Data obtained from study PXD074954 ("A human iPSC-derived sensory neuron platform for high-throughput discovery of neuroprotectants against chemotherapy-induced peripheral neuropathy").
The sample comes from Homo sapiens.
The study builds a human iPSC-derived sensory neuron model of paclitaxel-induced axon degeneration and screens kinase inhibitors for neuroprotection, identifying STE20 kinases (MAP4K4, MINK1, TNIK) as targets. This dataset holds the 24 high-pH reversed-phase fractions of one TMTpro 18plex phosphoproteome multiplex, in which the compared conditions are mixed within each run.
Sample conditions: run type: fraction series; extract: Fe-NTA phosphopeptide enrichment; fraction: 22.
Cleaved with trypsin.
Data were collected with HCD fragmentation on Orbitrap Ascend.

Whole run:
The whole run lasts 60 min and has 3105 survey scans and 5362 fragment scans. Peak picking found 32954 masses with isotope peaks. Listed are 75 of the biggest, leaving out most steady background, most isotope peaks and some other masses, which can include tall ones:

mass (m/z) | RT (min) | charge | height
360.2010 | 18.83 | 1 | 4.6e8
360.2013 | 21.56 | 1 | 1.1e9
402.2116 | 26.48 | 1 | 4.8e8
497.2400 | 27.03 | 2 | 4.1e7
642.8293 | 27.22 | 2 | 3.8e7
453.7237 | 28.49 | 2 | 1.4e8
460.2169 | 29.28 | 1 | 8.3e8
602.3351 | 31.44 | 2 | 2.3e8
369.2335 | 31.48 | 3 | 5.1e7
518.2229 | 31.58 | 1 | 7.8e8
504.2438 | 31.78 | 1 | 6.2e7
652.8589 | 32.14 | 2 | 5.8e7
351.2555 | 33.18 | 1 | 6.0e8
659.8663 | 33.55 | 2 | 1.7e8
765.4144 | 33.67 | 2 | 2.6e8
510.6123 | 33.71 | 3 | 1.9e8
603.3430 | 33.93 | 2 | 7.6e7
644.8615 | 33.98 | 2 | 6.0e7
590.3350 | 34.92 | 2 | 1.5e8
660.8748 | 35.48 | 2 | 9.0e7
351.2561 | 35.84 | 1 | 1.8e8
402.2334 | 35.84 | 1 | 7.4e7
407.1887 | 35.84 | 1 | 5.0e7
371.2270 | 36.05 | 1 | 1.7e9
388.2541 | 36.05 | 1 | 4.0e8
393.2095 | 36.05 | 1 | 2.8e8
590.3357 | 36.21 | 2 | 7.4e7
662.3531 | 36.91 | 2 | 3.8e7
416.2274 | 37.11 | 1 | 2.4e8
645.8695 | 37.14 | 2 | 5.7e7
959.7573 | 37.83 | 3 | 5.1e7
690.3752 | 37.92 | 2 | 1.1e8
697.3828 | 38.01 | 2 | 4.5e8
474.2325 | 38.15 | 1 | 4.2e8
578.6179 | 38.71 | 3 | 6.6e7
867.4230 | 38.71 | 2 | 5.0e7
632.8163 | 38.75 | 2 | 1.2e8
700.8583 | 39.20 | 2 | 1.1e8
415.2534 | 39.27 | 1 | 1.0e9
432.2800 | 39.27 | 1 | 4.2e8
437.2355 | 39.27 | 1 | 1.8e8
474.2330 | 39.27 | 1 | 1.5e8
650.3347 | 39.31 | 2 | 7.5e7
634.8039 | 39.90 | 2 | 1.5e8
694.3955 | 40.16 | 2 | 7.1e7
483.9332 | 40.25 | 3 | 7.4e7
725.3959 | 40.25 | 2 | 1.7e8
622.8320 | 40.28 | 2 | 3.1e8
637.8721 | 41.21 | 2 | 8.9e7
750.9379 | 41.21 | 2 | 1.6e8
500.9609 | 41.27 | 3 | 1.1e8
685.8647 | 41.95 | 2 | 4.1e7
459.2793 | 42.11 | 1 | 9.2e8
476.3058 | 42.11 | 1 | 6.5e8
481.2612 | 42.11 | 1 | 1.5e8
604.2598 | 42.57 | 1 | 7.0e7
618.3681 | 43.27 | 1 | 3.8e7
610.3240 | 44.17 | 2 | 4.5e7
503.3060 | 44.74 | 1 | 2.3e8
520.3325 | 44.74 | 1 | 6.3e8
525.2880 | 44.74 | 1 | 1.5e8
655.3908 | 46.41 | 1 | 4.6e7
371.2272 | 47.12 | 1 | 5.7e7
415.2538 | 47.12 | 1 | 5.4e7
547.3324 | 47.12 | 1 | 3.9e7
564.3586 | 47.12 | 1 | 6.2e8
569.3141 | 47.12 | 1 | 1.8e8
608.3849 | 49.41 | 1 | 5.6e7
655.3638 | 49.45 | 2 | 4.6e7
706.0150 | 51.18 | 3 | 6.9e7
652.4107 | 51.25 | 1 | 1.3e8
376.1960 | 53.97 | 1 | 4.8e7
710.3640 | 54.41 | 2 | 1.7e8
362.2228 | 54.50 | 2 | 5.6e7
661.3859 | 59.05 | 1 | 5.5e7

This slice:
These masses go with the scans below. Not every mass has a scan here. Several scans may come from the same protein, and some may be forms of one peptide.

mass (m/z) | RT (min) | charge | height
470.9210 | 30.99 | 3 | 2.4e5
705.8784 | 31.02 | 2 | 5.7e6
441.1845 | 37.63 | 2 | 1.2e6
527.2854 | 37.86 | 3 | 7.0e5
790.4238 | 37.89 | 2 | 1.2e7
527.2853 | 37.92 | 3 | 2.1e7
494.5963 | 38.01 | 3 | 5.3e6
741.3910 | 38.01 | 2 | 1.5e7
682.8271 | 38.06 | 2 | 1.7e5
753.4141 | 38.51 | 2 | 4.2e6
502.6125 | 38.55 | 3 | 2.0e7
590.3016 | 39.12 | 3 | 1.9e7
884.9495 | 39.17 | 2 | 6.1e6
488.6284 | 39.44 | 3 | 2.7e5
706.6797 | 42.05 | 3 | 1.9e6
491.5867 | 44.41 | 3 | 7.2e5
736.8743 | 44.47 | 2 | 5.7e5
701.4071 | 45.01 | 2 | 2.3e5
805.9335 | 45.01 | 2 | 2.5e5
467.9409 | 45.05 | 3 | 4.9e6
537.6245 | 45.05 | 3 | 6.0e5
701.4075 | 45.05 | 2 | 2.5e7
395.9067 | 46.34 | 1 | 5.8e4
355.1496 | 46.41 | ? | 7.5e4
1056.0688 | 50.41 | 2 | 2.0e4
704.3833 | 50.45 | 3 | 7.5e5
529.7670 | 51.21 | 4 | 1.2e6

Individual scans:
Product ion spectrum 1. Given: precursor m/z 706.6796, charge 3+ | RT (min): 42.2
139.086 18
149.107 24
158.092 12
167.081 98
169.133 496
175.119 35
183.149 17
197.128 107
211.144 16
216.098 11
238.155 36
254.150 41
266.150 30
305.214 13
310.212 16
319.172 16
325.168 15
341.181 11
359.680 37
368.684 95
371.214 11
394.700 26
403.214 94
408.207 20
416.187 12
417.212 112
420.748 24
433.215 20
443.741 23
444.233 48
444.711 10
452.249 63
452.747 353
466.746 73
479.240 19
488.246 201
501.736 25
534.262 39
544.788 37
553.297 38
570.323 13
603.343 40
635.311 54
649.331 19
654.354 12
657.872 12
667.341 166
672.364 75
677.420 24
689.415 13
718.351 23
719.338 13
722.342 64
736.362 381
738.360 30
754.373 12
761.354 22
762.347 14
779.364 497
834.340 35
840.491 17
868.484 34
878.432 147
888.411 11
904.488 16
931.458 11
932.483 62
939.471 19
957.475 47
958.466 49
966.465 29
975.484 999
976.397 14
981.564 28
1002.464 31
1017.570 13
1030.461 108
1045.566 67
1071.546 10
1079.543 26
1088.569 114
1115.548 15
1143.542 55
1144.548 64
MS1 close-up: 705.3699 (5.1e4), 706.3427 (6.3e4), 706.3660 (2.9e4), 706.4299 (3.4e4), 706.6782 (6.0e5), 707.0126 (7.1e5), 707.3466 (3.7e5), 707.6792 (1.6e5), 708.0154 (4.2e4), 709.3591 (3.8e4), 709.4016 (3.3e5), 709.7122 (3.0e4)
Peak identities: 175.119 [y1], 319.172 [y3], 433.215 [y4], 534.262 [y5], 635.311 [y6], 722.342 [y7], 779.364 [y8], 878.432 [y9], 975.484 [y10], 488.246 [y10^2], 1088.569 [y11], 544.788 [y11^2], 452.249 [b1], 553.297 [b2], 667.341 [b3], 834.340 [b4], 1030.461 [b6], 1143.542 [b7], 158.092 [y1-17], 416.187 [y4-17], 761.354 [y8-18], 957.475 [y10-18], 958.466 [y10-17], 479.240 [y10-18^2], 1071.546 [y11-17], 603.343 [b3-64], 649.331 [b3-18], 736.362 [b4-98], 932.483 [b6-98], 966.465 [b6-64], 1045.566 [b7-98], 1079.543 [b7-64], 1002.464 [a6], 1115.548 [a7], 169.133 [internal PV-28], 183.149 [internal LP-28], 197.128 [internal PV], 211.144 [internal LP], 216.098 [internal TN], 254.150 [internal PVG], 310.212 [internal PVL], 341.181 [internal PVGS], 305.214 [whole tag], 1144.548 [b7+i]
Putative IDs:
- [TMTpro]-M[Oxidation]TNS[Phospho]PVLPVGSTTNGSR (99%)

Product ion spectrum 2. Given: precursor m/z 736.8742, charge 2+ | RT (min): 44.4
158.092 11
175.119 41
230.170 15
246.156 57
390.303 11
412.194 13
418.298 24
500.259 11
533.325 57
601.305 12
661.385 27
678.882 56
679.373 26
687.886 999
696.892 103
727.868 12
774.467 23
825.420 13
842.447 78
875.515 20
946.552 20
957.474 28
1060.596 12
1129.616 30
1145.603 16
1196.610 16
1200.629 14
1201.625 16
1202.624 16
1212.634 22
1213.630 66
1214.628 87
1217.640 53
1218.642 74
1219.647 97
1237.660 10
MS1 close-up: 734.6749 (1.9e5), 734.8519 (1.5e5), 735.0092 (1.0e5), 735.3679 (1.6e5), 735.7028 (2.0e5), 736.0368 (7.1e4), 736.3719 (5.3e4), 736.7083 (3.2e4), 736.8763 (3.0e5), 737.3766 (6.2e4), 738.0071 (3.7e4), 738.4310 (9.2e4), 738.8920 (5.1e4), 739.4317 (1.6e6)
Peak identities: 175.119 [y1], 246.156 [y2], 418.298 [b1], 533.325 [b2], 661.385 [b3], 774.467 [b4], 875.515 [b5], 946.552 [b6], 1060.596 [b7], 158.092 [y1-17], 500.259 [y5-98], 601.305 [y6-98], 842.447 [y8-98], 957.474 [y9-98], 1129.616 [b8-98], 390.303 [a1], 687.886 [precursor-98^2], 727.868 [precursor-18^2]
Putative IDs:
- [TMTpro]-LDQLTANS[Phospho]AR (99%)

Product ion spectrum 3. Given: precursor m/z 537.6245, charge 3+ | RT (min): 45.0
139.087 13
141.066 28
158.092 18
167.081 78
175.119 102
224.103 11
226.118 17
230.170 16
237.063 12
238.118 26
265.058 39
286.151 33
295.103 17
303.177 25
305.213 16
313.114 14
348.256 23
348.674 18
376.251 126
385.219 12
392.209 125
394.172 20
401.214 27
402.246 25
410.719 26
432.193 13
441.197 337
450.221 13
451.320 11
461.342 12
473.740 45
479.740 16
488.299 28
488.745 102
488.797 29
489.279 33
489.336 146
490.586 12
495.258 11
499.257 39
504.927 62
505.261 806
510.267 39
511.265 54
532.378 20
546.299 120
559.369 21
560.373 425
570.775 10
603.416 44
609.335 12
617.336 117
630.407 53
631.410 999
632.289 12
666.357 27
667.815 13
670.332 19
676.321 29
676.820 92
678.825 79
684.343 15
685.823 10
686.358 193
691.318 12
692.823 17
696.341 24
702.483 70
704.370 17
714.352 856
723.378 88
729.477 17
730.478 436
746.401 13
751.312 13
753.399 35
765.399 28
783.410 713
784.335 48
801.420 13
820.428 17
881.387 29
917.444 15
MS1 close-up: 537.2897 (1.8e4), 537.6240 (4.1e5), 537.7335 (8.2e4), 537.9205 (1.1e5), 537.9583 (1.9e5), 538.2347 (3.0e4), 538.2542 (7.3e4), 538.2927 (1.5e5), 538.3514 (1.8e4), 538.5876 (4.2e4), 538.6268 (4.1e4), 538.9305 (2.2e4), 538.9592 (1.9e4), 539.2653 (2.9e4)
Peak identities: 175.119 [y1], 303.177 [y2], 402.246 [y3], 489.279 [y4], 546.299 [y5], 617.336 [y6], 784.335 [y7], 881.387 [y8], 441.197 [y8^2], 376.251 [b1], 489.336 [b2], 560.373 [b3], 631.410 [b4], 730.478 [b5], 158.092 [y1-17], 286.151 [y2-17], 385.219 [y3-17], 686.358 [y7-98], 783.410 [y8-98], 392.209 [y8-98^2], 432.193 [y8-18^2], 348.256 [a1], 461.342 [a2], 532.378 [a3], 603.416 [a4], 702.483 [a5], 237.063 [internal PS[Phospho]-28], 265.058 [internal PS[Phospho]], 305.213 [whole tag]
Putative IDs:
- [TMTpro]-ALAAVPS[Phospho]AGSVQR (99%)

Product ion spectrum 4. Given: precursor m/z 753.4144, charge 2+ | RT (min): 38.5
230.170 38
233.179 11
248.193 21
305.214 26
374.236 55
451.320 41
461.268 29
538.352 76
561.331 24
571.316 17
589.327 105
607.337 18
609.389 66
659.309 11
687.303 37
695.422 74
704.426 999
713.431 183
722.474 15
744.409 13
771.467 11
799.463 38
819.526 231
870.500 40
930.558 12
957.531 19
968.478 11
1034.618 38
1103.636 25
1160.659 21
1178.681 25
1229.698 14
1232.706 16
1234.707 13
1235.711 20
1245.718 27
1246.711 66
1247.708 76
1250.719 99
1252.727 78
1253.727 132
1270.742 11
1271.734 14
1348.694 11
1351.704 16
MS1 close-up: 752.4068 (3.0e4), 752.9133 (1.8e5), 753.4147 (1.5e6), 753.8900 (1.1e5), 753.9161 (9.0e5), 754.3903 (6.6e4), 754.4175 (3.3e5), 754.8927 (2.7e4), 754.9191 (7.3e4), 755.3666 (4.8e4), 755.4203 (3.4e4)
Peak identities: 451.320 [y1], 538.352 [y2], 609.389 [y3], 722.474 [y4], 819.526 [y5], 1034.618 [y7], 687.303 [b3], 968.478 [b6], 930.558 [y6-17], 461.268 [b2-98], 589.327 [b3-98], 799.463 [b5-98], 870.500 [b6-98], 957.531 [b7-98], 659.309 [a3], 704.426 [precursor-98^2], 744.409 [precursor-18^2], 305.214 [whole tag]
Putative IDs:
- [TMTpro]-S[Phospho]SQPLASK[TMTpro] (98%)

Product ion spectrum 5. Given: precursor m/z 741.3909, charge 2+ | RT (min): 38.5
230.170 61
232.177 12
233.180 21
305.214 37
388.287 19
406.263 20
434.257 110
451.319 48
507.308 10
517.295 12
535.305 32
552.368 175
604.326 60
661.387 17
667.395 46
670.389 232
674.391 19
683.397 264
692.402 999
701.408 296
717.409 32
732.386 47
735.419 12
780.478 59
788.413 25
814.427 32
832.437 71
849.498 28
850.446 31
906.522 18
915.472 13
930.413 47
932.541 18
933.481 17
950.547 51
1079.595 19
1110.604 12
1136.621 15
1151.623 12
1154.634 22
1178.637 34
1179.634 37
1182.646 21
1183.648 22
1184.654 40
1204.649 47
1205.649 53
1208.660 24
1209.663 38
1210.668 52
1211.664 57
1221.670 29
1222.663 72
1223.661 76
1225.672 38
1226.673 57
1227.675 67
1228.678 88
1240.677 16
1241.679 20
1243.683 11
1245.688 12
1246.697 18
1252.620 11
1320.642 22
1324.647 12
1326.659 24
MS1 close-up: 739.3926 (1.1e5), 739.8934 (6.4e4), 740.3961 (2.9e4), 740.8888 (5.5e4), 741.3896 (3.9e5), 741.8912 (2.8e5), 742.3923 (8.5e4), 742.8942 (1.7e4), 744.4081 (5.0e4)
Peak identities: 451.319 [y1], 552.368 [y2], 667.395 [y3], 780.478 [y4], 434.257 [b1], 535.305 [b2], 930.413 [b5], 849.498 [y5-98], 950.547 [y6-98], 517.295 [b2-18], 604.326 [b3-98], 717.409 [b4-98], 832.437 [b5-98], 933.481 [b6-98], 406.263 [a1], 507.308 [a2], 692.402 [precursor-98^2], 732.386 [precursor-18^2], 305.214 [whole tag]
Putative IDs:
- [TMTpro]-ETS[Phospho]LDTK[TMTpro] (98%)

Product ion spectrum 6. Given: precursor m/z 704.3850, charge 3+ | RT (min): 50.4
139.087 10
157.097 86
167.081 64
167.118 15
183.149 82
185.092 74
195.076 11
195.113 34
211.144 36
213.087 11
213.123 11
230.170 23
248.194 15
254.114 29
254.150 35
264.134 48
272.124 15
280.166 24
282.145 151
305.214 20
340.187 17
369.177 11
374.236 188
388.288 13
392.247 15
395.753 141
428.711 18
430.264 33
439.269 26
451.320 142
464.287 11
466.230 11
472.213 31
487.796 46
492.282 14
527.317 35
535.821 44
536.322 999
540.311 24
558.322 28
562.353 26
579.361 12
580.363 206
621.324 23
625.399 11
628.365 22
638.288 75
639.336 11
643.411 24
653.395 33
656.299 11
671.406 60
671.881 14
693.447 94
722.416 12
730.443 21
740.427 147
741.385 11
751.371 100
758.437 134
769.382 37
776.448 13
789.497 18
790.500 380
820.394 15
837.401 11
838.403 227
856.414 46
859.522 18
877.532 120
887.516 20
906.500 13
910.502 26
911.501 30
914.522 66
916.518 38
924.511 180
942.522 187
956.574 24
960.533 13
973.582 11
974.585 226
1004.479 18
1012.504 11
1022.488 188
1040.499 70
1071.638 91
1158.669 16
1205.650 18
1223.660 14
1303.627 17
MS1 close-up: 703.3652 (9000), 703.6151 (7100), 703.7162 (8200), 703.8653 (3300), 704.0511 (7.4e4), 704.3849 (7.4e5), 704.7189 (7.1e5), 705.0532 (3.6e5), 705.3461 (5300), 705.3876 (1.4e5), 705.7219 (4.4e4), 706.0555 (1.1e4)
Peak identities: 451.320 [y1], 580.363 [y2], 693.447 [y3], 790.500 [y4], 395.753 [y4^2], 877.532 [y5], 439.269 [y5^2], 974.585 [y6], 487.796 [y6^2], 1071.638 [y7], 536.322 [y7^2], 1158.669 [y8], 628.365 [y9^2], 671.881 [y10^2], 472.213 [b1], 656.299 [b3], 769.382 [b4], 856.414 [b5], 1040.499 [b7], 562.353 [y2-18], 859.522 [y5-18], 430.264 [y5-18^2], 956.574 [y6-18], 527.317 [y7-18^2], 558.322 [b3-98], 638.288 [b3-18], 671.406 [b4-98], 751.371 [b4-18], 758.437 [b5-98], 838.403 [b5-18], 942.522 [b7-98], 1022.488 [b7-18], 1223.660 [b10-98], 1303.627 [b10-18], 741.385 [a4], 1012.504 [a7], 157.097 [internal PS-28], 167.081 [internal PS-18], 167.118 [internal PP-28], 183.149 [internal PL-28], 185.092 [internal PS], 195.113 [internal PP], 211.144 [internal PL], 254.114 [internal SPS-18], 264.134 [internal PSP-18], 272.124 [internal SPS], 282.145 [internal PSP], 340.187 [internal PLE], 369.177 [internal SPSP], 466.230 [internal PSPPS], 492.282 [internal PPSPL], 621.324 [internal PPSPLE], 305.214 [whole tag]
Putative IDs:
- [TMTpro]-S[Phospho]PSLSPSPPSPLEK[TMTpro] (90%)

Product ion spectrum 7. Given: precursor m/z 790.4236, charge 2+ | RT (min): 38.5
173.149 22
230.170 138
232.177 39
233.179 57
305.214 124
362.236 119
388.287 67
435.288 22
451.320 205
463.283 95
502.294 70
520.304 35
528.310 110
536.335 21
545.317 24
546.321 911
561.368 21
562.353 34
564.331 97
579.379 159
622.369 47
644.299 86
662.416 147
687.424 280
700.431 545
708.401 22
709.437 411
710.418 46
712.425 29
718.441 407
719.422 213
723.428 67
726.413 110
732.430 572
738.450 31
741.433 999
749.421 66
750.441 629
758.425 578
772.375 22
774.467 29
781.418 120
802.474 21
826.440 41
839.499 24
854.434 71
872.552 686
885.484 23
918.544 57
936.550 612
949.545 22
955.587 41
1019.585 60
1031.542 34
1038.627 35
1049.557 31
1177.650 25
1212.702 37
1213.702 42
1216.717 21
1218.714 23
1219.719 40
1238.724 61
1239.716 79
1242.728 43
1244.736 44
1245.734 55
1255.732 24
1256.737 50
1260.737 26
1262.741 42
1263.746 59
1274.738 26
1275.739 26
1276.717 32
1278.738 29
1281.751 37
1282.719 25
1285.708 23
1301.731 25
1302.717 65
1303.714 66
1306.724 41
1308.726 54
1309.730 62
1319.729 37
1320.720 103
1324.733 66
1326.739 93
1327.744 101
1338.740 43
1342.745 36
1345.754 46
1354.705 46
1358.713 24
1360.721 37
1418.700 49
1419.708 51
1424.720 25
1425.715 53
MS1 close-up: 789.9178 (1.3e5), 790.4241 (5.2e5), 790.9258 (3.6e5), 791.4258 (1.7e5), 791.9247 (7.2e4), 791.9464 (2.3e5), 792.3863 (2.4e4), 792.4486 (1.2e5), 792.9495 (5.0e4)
Peak identities: 451.320 [y1], 579.379 [y2], 726.413 [y3], 839.499 [y4], 936.550 [y5], 362.236 [b1], 463.283 [b2], 644.299 [b3], 854.434 [b5], 561.368 [y2-18], 562.353 [y2-17], 662.416 [y3-64], 708.401 [y3-18], 872.552 [y5-64], 1019.585 [y6-98], 546.321 [b3-98], 1031.542 [b7-98], 435.288 [a2], 826.440 [a5], 741.433 [precursor-98^2], 758.425 [precursor-64^2], 781.418 [precursor-18^2], 305.214 [whole tag]
Putative IDs:
- [TMTpro]-GTT[Phospho]PLM[Oxidation]QK[TMTpro] (99%)

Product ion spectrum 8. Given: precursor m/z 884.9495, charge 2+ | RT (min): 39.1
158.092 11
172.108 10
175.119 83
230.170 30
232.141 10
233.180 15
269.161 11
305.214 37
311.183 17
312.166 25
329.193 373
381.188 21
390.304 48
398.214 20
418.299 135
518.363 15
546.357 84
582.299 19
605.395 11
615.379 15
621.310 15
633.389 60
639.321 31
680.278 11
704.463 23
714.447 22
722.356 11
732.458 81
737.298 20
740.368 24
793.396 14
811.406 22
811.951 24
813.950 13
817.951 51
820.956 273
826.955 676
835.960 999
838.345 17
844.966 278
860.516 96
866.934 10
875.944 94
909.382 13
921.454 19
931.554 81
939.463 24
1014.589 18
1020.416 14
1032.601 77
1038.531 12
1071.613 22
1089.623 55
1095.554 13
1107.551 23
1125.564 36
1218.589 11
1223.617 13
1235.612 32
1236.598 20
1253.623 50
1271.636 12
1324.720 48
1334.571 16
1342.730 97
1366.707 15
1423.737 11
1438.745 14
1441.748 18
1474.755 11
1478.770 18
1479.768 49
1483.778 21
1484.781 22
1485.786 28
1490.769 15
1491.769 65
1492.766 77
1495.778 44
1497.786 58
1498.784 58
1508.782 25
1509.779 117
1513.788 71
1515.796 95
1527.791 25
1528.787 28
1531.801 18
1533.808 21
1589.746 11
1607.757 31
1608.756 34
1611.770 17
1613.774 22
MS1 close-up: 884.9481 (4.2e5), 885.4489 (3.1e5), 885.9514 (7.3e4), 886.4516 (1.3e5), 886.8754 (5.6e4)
Peak identities: 175.119 [y1], 232.141 [y2], 329.193 [y3], 680.278 [y6], 737.298 [y7], 838.345 [y8], 909.382 [y9], 418.299 [b1], 546.357 [b2], 633.389 [b3], 732.458 [b4], 860.516 [b5], 931.554 [b6], 1032.601 [b7], 1089.623 [b8], 158.092 [y1-17], 311.183 [y3-18], 312.166 [y3-17], 398.214 [y4-98], 582.299 [y6-98], 639.321 [y7-98], 740.368 [y8-98], 811.406 [y9-98], 939.463 [y10-98], 1020.416 [y10-17], 1038.531 [y11-98], 1125.564 [y12-98], 1253.623 [y13-98], 1334.571 [y13-17], 615.379 [b3-18], 714.447 [b4-18], 1014.589 [b7-18], 1071.613 [b8-18], 1342.730 [b11-98], 390.304 [a1], 518.363 [a2], 605.395 [a3], 704.463 [a4], 835.960 [precursor-98^2], 875.944 [precursor-18^2], 305.214 [whole tag]
Putative IDs:
- [TMTpro]-LQSVQATGPSS[Phospho]PGR (98%)

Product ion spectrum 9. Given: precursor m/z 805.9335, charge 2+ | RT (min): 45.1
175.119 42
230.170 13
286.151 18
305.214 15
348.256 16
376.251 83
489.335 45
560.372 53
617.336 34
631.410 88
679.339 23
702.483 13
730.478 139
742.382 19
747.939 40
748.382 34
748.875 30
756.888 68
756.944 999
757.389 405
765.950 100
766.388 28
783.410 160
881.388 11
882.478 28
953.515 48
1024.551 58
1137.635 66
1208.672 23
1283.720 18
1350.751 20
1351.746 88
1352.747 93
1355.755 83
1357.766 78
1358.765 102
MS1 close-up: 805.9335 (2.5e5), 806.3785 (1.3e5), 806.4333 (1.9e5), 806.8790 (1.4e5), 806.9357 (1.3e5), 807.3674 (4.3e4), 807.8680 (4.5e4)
Same neutral mass as scan 3, at another charge and at about the same time. Shared peaks include that scan's b1, b2, b3, b4, b5, y1, y6 and y8.
Peak identities: 175.119 [y1], 617.336 [y6], 881.388 [y8], 376.251 [b1], 489.335 [b2], 560.372 [b3], 631.410 [b4], 730.478 [b5], 286.151 [y2-17], 783.410 [y8-98], 882.478 [y9-98], 953.515 [y10-98], 1024.551 [y11-98], 1137.635 [y12-98], 348.256 [a1], 702.483 [a5], 756.944 [precursor-98^2], 305.214 [whole tag]
Putative IDs:
- [TMTpro]-ALAAVPS[Phospho]AGSVQR (95%)

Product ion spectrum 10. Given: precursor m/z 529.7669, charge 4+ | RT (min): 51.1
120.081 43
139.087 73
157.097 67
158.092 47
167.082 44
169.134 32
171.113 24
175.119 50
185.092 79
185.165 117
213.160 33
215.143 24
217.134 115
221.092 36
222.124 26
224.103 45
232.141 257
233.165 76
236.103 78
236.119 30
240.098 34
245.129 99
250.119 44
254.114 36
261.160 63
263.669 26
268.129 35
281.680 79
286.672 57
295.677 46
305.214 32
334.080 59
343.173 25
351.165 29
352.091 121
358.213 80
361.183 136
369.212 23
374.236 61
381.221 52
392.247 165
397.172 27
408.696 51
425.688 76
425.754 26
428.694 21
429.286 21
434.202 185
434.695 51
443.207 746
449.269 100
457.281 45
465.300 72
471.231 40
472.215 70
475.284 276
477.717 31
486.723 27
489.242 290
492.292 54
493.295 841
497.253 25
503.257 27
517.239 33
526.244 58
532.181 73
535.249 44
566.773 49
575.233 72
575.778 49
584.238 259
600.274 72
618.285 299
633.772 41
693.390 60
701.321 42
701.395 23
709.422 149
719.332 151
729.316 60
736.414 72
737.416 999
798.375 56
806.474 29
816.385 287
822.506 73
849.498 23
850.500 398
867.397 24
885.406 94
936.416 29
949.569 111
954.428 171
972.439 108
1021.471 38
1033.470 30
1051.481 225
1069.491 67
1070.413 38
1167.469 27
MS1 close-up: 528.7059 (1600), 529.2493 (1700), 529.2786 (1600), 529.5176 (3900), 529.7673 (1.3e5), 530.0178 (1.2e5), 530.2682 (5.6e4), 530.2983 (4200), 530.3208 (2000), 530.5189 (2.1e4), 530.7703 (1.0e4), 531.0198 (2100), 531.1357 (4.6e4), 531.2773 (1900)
Peak identities: 175.119 [y1], 232.141 [y2], 361.183 [y3], 489.242 [y4], 618.285 [y5], 719.332 [y6], 816.385 [y7], 408.696 [y7^2], 1070.413 [y9], 1167.469 [y10], 584.238 [y10^2], 633.772 [y11^2], 392.247 [b1], 493.295 [b2], 737.416 [b4], 850.500 [b5], 949.569 [b6], 158.092 [y1-17], 343.173 [y3-18], 471.231 [y4-18], 472.215 [y4-17], 236.119 [y4-18^2], 600.274 [y5-18], 701.321 [y6-18], 351.165 [y6-18^2], 798.375 [y7-18], 885.406 [y8-98], 443.207 [y8-98^2], 972.439 [y9-98], 486.723 [y9-98^2], 1069.491 [y10-98], 535.249 [y10-98^2], 575.233 [y10-18^2], 475.284 [b2-18], 465.300 [a2], 709.422 [a4], 822.506 [a5], 157.097 [internal PS-28], 167.082 [internal PS-18], 185.092 [internal PS], 185.165 [internal IV-28], 213.160 [internal IV], 217.134 [internal PF-28], 233.165 [internal FI-28], 245.129 [internal PF], 261.160 [internal FI], 334.080 [internal PSS[Phospho]-18], 352.091 [internal PSS[Phospho]], 358.213 [internal PFI], 457.281 [internal PFIV], 120.081 [imm. F], 305.214 [whole tag]
Putative IDs:
- [TMTpro]-STPFIVPSS[Phospho]PTEQEGR (90%)

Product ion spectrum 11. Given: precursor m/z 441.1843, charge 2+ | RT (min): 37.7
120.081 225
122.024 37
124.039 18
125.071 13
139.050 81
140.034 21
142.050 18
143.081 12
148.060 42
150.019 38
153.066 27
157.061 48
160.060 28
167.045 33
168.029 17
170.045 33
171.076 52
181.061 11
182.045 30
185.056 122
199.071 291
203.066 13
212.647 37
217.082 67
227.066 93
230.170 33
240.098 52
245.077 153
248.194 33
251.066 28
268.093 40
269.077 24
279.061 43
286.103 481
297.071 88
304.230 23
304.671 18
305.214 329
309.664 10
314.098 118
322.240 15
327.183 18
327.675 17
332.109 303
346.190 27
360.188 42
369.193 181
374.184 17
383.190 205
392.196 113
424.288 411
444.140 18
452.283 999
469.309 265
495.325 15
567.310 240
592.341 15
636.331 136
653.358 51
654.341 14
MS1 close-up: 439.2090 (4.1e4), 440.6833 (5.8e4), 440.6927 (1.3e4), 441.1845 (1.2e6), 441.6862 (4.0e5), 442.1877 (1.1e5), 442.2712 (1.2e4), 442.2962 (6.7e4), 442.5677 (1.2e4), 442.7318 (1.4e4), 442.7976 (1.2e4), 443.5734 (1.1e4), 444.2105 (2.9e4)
Peak identities: no ion series assigned
Putative IDs: unknown

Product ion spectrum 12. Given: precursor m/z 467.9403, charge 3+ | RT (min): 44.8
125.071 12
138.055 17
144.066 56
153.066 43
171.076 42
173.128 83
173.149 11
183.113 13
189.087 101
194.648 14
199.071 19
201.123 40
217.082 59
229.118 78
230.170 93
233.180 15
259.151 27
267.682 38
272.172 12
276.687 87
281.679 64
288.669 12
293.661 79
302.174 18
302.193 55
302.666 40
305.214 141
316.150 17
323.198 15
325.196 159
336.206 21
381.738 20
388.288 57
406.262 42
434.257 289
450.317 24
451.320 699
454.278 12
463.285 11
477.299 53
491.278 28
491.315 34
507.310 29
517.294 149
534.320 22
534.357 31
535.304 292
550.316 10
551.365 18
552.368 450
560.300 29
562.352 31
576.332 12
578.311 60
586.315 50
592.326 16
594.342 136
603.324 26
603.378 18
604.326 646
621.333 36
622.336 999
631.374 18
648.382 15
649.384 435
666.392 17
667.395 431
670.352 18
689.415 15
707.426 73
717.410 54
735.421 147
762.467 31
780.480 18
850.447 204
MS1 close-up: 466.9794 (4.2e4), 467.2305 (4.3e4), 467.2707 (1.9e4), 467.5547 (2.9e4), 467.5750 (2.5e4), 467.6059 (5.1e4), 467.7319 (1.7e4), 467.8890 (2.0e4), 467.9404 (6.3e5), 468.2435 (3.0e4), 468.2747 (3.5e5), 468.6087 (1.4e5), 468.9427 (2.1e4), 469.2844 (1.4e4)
Compared with scan 5, the neutral mass is about 79.97 Da lighter. Shared peaks include that scan's b1, b2, y1, y2, y3 and y4. Moved by the same mass: scan 5's b5 to 850.447.
Peak identities: 451.320 [y1], 552.368 [y2], 276.687 [y2^2], 667.395 [y3], 780.480 [y4], 434.257 [b1], 535.304 [b2], 622.336 [b3], 735.421 [b4], 850.447 [b5], 534.357 [y2-18], 267.682 [y2-18^2], 649.384 [y3-18], 325.196 [y3-18^2], 762.467 [y4-18], 381.738 [y4-18^2], 517.294 [b2-18], 604.326 [b3-18], 717.410 [b4-18], 406.262 [a1], 507.310 [a2], 594.342 [a3], 707.426 [a4], 171.076 [internal TS-18], 173.128 [internal SL-28], 183.113 [internal SL-18], 189.087 [internal TS], 199.071 [internal DT-18], 201.123 [internal SL], 217.082 [internal DT], 229.118 [internal LD], 316.150 [internal SLD], 305.214 [whole tag]
Putative IDs:
- [TMTpro]-ETSLDTK[TMTpro] (99%)

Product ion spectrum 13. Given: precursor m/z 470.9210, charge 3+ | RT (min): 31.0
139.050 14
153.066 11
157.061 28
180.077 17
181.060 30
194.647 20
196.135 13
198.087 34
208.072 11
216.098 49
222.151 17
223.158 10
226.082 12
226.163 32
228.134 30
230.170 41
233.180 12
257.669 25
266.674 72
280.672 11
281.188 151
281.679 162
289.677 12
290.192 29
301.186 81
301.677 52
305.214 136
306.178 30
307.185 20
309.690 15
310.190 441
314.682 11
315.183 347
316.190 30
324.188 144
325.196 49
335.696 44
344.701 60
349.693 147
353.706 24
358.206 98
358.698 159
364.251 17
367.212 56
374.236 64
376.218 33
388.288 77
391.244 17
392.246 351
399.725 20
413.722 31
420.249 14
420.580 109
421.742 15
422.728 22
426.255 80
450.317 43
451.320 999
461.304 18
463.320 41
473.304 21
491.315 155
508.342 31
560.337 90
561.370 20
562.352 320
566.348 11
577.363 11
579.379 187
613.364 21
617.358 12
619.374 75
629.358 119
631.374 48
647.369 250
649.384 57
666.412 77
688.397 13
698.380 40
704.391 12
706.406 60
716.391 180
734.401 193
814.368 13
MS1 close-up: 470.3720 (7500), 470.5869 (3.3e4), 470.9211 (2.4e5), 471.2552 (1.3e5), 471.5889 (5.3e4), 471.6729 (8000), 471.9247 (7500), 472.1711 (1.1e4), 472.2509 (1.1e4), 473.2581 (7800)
Peak identities: 451.320 [y1], 226.163 [y1^2], 579.379 [y2], 290.192 [y2^2], 666.412 [y3], 392.246 [b1], 491.315 [b2], 561.370 [y2-18], 562.352 [y2-17], 281.679 [y2-17^2], 649.384 [y3-17], 325.196 [y3-17^2], 473.304 [b2-18], 560.337 [b3-98], 647.369 [b4-98], 734.401 [b5-98], 814.368 [b5-18], 364.251 [a1], 463.320 [a2], 198.087 [internal SQ-18], 216.098 [internal SQ], 305.214 [whole tag]
Putative IDs:
- [TMTpro]-SVS[Phospho]SSQK[TMTpro] (85%)
- [TMTpro]-SVSS[Phospho]SQK[TMTpro] (10%)
The fragments leave the site open.

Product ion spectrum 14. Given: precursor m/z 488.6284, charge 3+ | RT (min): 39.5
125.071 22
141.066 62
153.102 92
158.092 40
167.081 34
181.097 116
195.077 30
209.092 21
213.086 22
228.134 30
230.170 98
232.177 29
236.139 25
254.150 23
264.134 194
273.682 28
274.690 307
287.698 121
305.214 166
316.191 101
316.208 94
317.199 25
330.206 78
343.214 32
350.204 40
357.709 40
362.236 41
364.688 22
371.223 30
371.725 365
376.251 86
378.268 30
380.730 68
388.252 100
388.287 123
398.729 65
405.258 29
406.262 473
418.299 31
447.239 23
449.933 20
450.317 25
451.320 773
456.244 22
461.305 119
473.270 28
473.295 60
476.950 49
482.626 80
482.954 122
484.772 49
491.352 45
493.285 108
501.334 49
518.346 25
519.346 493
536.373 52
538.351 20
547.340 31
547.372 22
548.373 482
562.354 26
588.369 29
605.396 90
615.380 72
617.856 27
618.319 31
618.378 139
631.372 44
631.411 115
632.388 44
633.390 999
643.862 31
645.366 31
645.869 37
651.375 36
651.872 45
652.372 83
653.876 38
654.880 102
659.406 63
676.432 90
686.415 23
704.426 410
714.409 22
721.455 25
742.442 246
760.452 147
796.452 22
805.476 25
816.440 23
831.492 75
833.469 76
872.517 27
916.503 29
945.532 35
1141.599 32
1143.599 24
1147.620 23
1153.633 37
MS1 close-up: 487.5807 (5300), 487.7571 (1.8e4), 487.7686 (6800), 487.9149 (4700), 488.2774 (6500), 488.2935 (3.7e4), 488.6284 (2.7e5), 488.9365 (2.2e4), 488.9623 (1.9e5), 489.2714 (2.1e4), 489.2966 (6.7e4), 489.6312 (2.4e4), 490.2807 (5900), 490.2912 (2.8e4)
Peak identities: 451.320 [y1], 548.373 [y2], 274.690 [y2^2], 631.411 [y3], 316.208 [y3^2], 760.452 [y4], 380.730 [y4^2], 831.492 [y5], 945.532 [y6], 473.270 [y6^2], 406.262 [b1], 519.346 [b2], 633.390 [b3], 704.426 [b4], 833.469 [b5], 916.503 [b6], 742.442 [y4-18], 371.725 [y4-18^2], 501.334 [b2-18], 615.380 [b3-18], 686.415 [b4-18], 816.440 [b5-17], 378.268 [a1], 491.352 [a2], 605.396 [a3], 676.432 [a4], 805.476 [a5], 482.626 [precursor-18^3], 482.954 [precursor-17^3], 153.102 [internal T[Dehydrated]P-28], 181.097 [internal T[Dehydrated]P], 195.077 [internal ET[Dehydrated]-18], 213.086 [internal ET[Dehydrated]], 228.134 [internal LN], 305.214 [whole tag]
Putative IDs:
- [TMTpro]-TLNAET[Dehydrated]PK[TMTpro] (90%)

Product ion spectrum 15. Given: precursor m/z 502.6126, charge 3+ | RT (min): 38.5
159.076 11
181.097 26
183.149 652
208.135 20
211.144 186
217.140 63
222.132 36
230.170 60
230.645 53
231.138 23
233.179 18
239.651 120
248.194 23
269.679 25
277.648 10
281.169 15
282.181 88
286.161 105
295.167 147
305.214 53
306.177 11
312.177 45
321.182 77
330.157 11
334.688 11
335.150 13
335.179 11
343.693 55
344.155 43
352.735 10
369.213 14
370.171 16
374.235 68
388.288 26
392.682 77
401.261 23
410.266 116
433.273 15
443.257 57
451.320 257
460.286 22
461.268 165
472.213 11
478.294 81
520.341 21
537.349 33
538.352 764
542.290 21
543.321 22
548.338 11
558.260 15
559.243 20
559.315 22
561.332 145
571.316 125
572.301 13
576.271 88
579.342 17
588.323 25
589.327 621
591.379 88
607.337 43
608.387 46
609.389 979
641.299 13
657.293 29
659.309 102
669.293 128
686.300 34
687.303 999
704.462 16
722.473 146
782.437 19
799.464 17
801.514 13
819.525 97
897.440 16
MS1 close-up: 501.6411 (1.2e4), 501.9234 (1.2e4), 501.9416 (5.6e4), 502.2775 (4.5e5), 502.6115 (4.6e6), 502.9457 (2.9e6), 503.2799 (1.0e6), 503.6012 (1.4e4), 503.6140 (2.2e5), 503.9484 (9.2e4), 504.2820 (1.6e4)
The same neutral mass as scan 4, at another charge and at about the same time. The peaks in common include scan 4's b3, y1, y2, y3, y4 and y5.
Peak identities: 451.320 [y1], 538.352 [y2], 269.679 [y2^2], 609.389 [y3], 722.473 [y4], 819.525 [y5], 410.266 [y5^2], 472.213 [b1], 559.243 [b2], 687.303 [b3], 897.440 [b5], 520.341 [y2-18], 591.379 [y3-18], 704.462 [y4-18], 352.735 [y4-18^2], 801.514 [y5-18], 401.261 [y5-18^2], 461.268 [b2-98], 589.327 [b3-98], 669.293 [b3-18], 799.464 [b5-98], 659.309 [a3], 159.076 [internal AS], 183.149 [internal PL-28], 211.144 [internal PL], 282.181 [internal PLA], 369.213 [internal PLAS], 305.214 [whole tag]
Putative IDs:
- [TMTpro]-S[Phospho]SQPLASK[TMTpro] (98%)

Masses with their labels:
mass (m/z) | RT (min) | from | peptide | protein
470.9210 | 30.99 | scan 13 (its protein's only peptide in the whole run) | [TMTpro]-SVS[Phospho]SSQK[TMTpro] (site uncertain) | MARK3 (rests on one peptide)
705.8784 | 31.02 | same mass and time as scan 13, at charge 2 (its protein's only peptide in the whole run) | [TMTpro]-SVS[Phospho]SSQK[TMTpro] (site uncertain) | MARK3 (rests on one peptide)
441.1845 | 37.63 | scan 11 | unassigned | -
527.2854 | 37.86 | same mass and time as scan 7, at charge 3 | [TMTpro]-GTT[Phospho]PLM[Oxidation]QK[TMTpro] | a variant or close relative of CTNND1
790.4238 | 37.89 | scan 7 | [TMTpro]-GTT[Phospho]PLM[Oxidation]QK[TMTpro] | a variant or close relative of CTNND1
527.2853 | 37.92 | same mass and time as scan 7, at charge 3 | [TMTpro]-GTT[Phospho]PLM[Oxidation]QK[TMTpro] | a variant or close relative of CTNND1
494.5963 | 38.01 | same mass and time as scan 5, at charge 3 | [TMTpro]-ETS[Phospho]LDTK[TMTpro] | GFAP
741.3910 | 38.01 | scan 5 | [TMTpro]-ETS[Phospho]LDTK[TMTpro] | GFAP
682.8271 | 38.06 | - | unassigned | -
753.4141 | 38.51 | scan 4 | [TMTpro]-S[Phospho]SQPLASK[TMTpro] | HMGA1
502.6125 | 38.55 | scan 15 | [TMTpro]-S[Phospho]SQPLASK[TMTpro] | HMGA1
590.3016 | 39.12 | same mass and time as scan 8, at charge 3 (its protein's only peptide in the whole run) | [TMTpro]-LQSVQATGPSS[Phospho]PGR | MCC (rests on one peptide)
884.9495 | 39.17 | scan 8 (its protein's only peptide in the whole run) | [TMTpro]-LQSVQATGPSS[Phospho]PGR | MCC (rests on one peptide)
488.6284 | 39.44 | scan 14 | [TMTpro]-TLNAET[Dehydrated]PK[TMTpro] | MEPCE
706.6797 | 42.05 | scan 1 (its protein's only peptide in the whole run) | [TMTpro]-M[Oxidation]TNS[Phospho]PVLPVGSTTNGSR | ZEB1 (rests on one peptide)
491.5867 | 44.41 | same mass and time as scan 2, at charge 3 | [TMTpro]-LDQLTANS[Phospho]AR | GFAP
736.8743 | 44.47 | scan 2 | [TMTpro]-LDQLTANS[Phospho]AR | GFAP
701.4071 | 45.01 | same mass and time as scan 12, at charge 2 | [TMTpro]-ETSLDTK[TMTpro] | GFAP
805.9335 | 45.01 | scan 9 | [TMTpro]-ALAAVPS[Phospho]AGSVQR | SCRIB
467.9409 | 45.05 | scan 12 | [TMTpro]-ETSLDTK[TMTpro] | GFAP
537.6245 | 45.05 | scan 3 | [TMTpro]-ALAAVPS[Phospho]AGSVQR | SCRIB
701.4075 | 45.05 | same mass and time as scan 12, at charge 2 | [TMTpro]-ETSLDTK[TMTpro] | GFAP
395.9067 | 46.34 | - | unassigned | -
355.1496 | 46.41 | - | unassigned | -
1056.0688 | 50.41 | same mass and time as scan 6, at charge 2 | [TMTpro]-S[Phospho]PSLSPSPPSPLEK[TMTpro] | MAP1B
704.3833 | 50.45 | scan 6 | [TMTpro]-S[Phospho]PSLSPSPPSPLEK[TMTpro] | MAP1B
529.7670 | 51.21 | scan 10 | [TMTpro]-STPFIVPSS[Phospho]PTEQEGR | TP53BP1

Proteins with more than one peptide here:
- Scans 2, 5 and 12: 2 peptides of Glial fibrillary acidic protein (GFAP, P14136). These scans cover residues 127-136 and 391-397 of its 432 residues.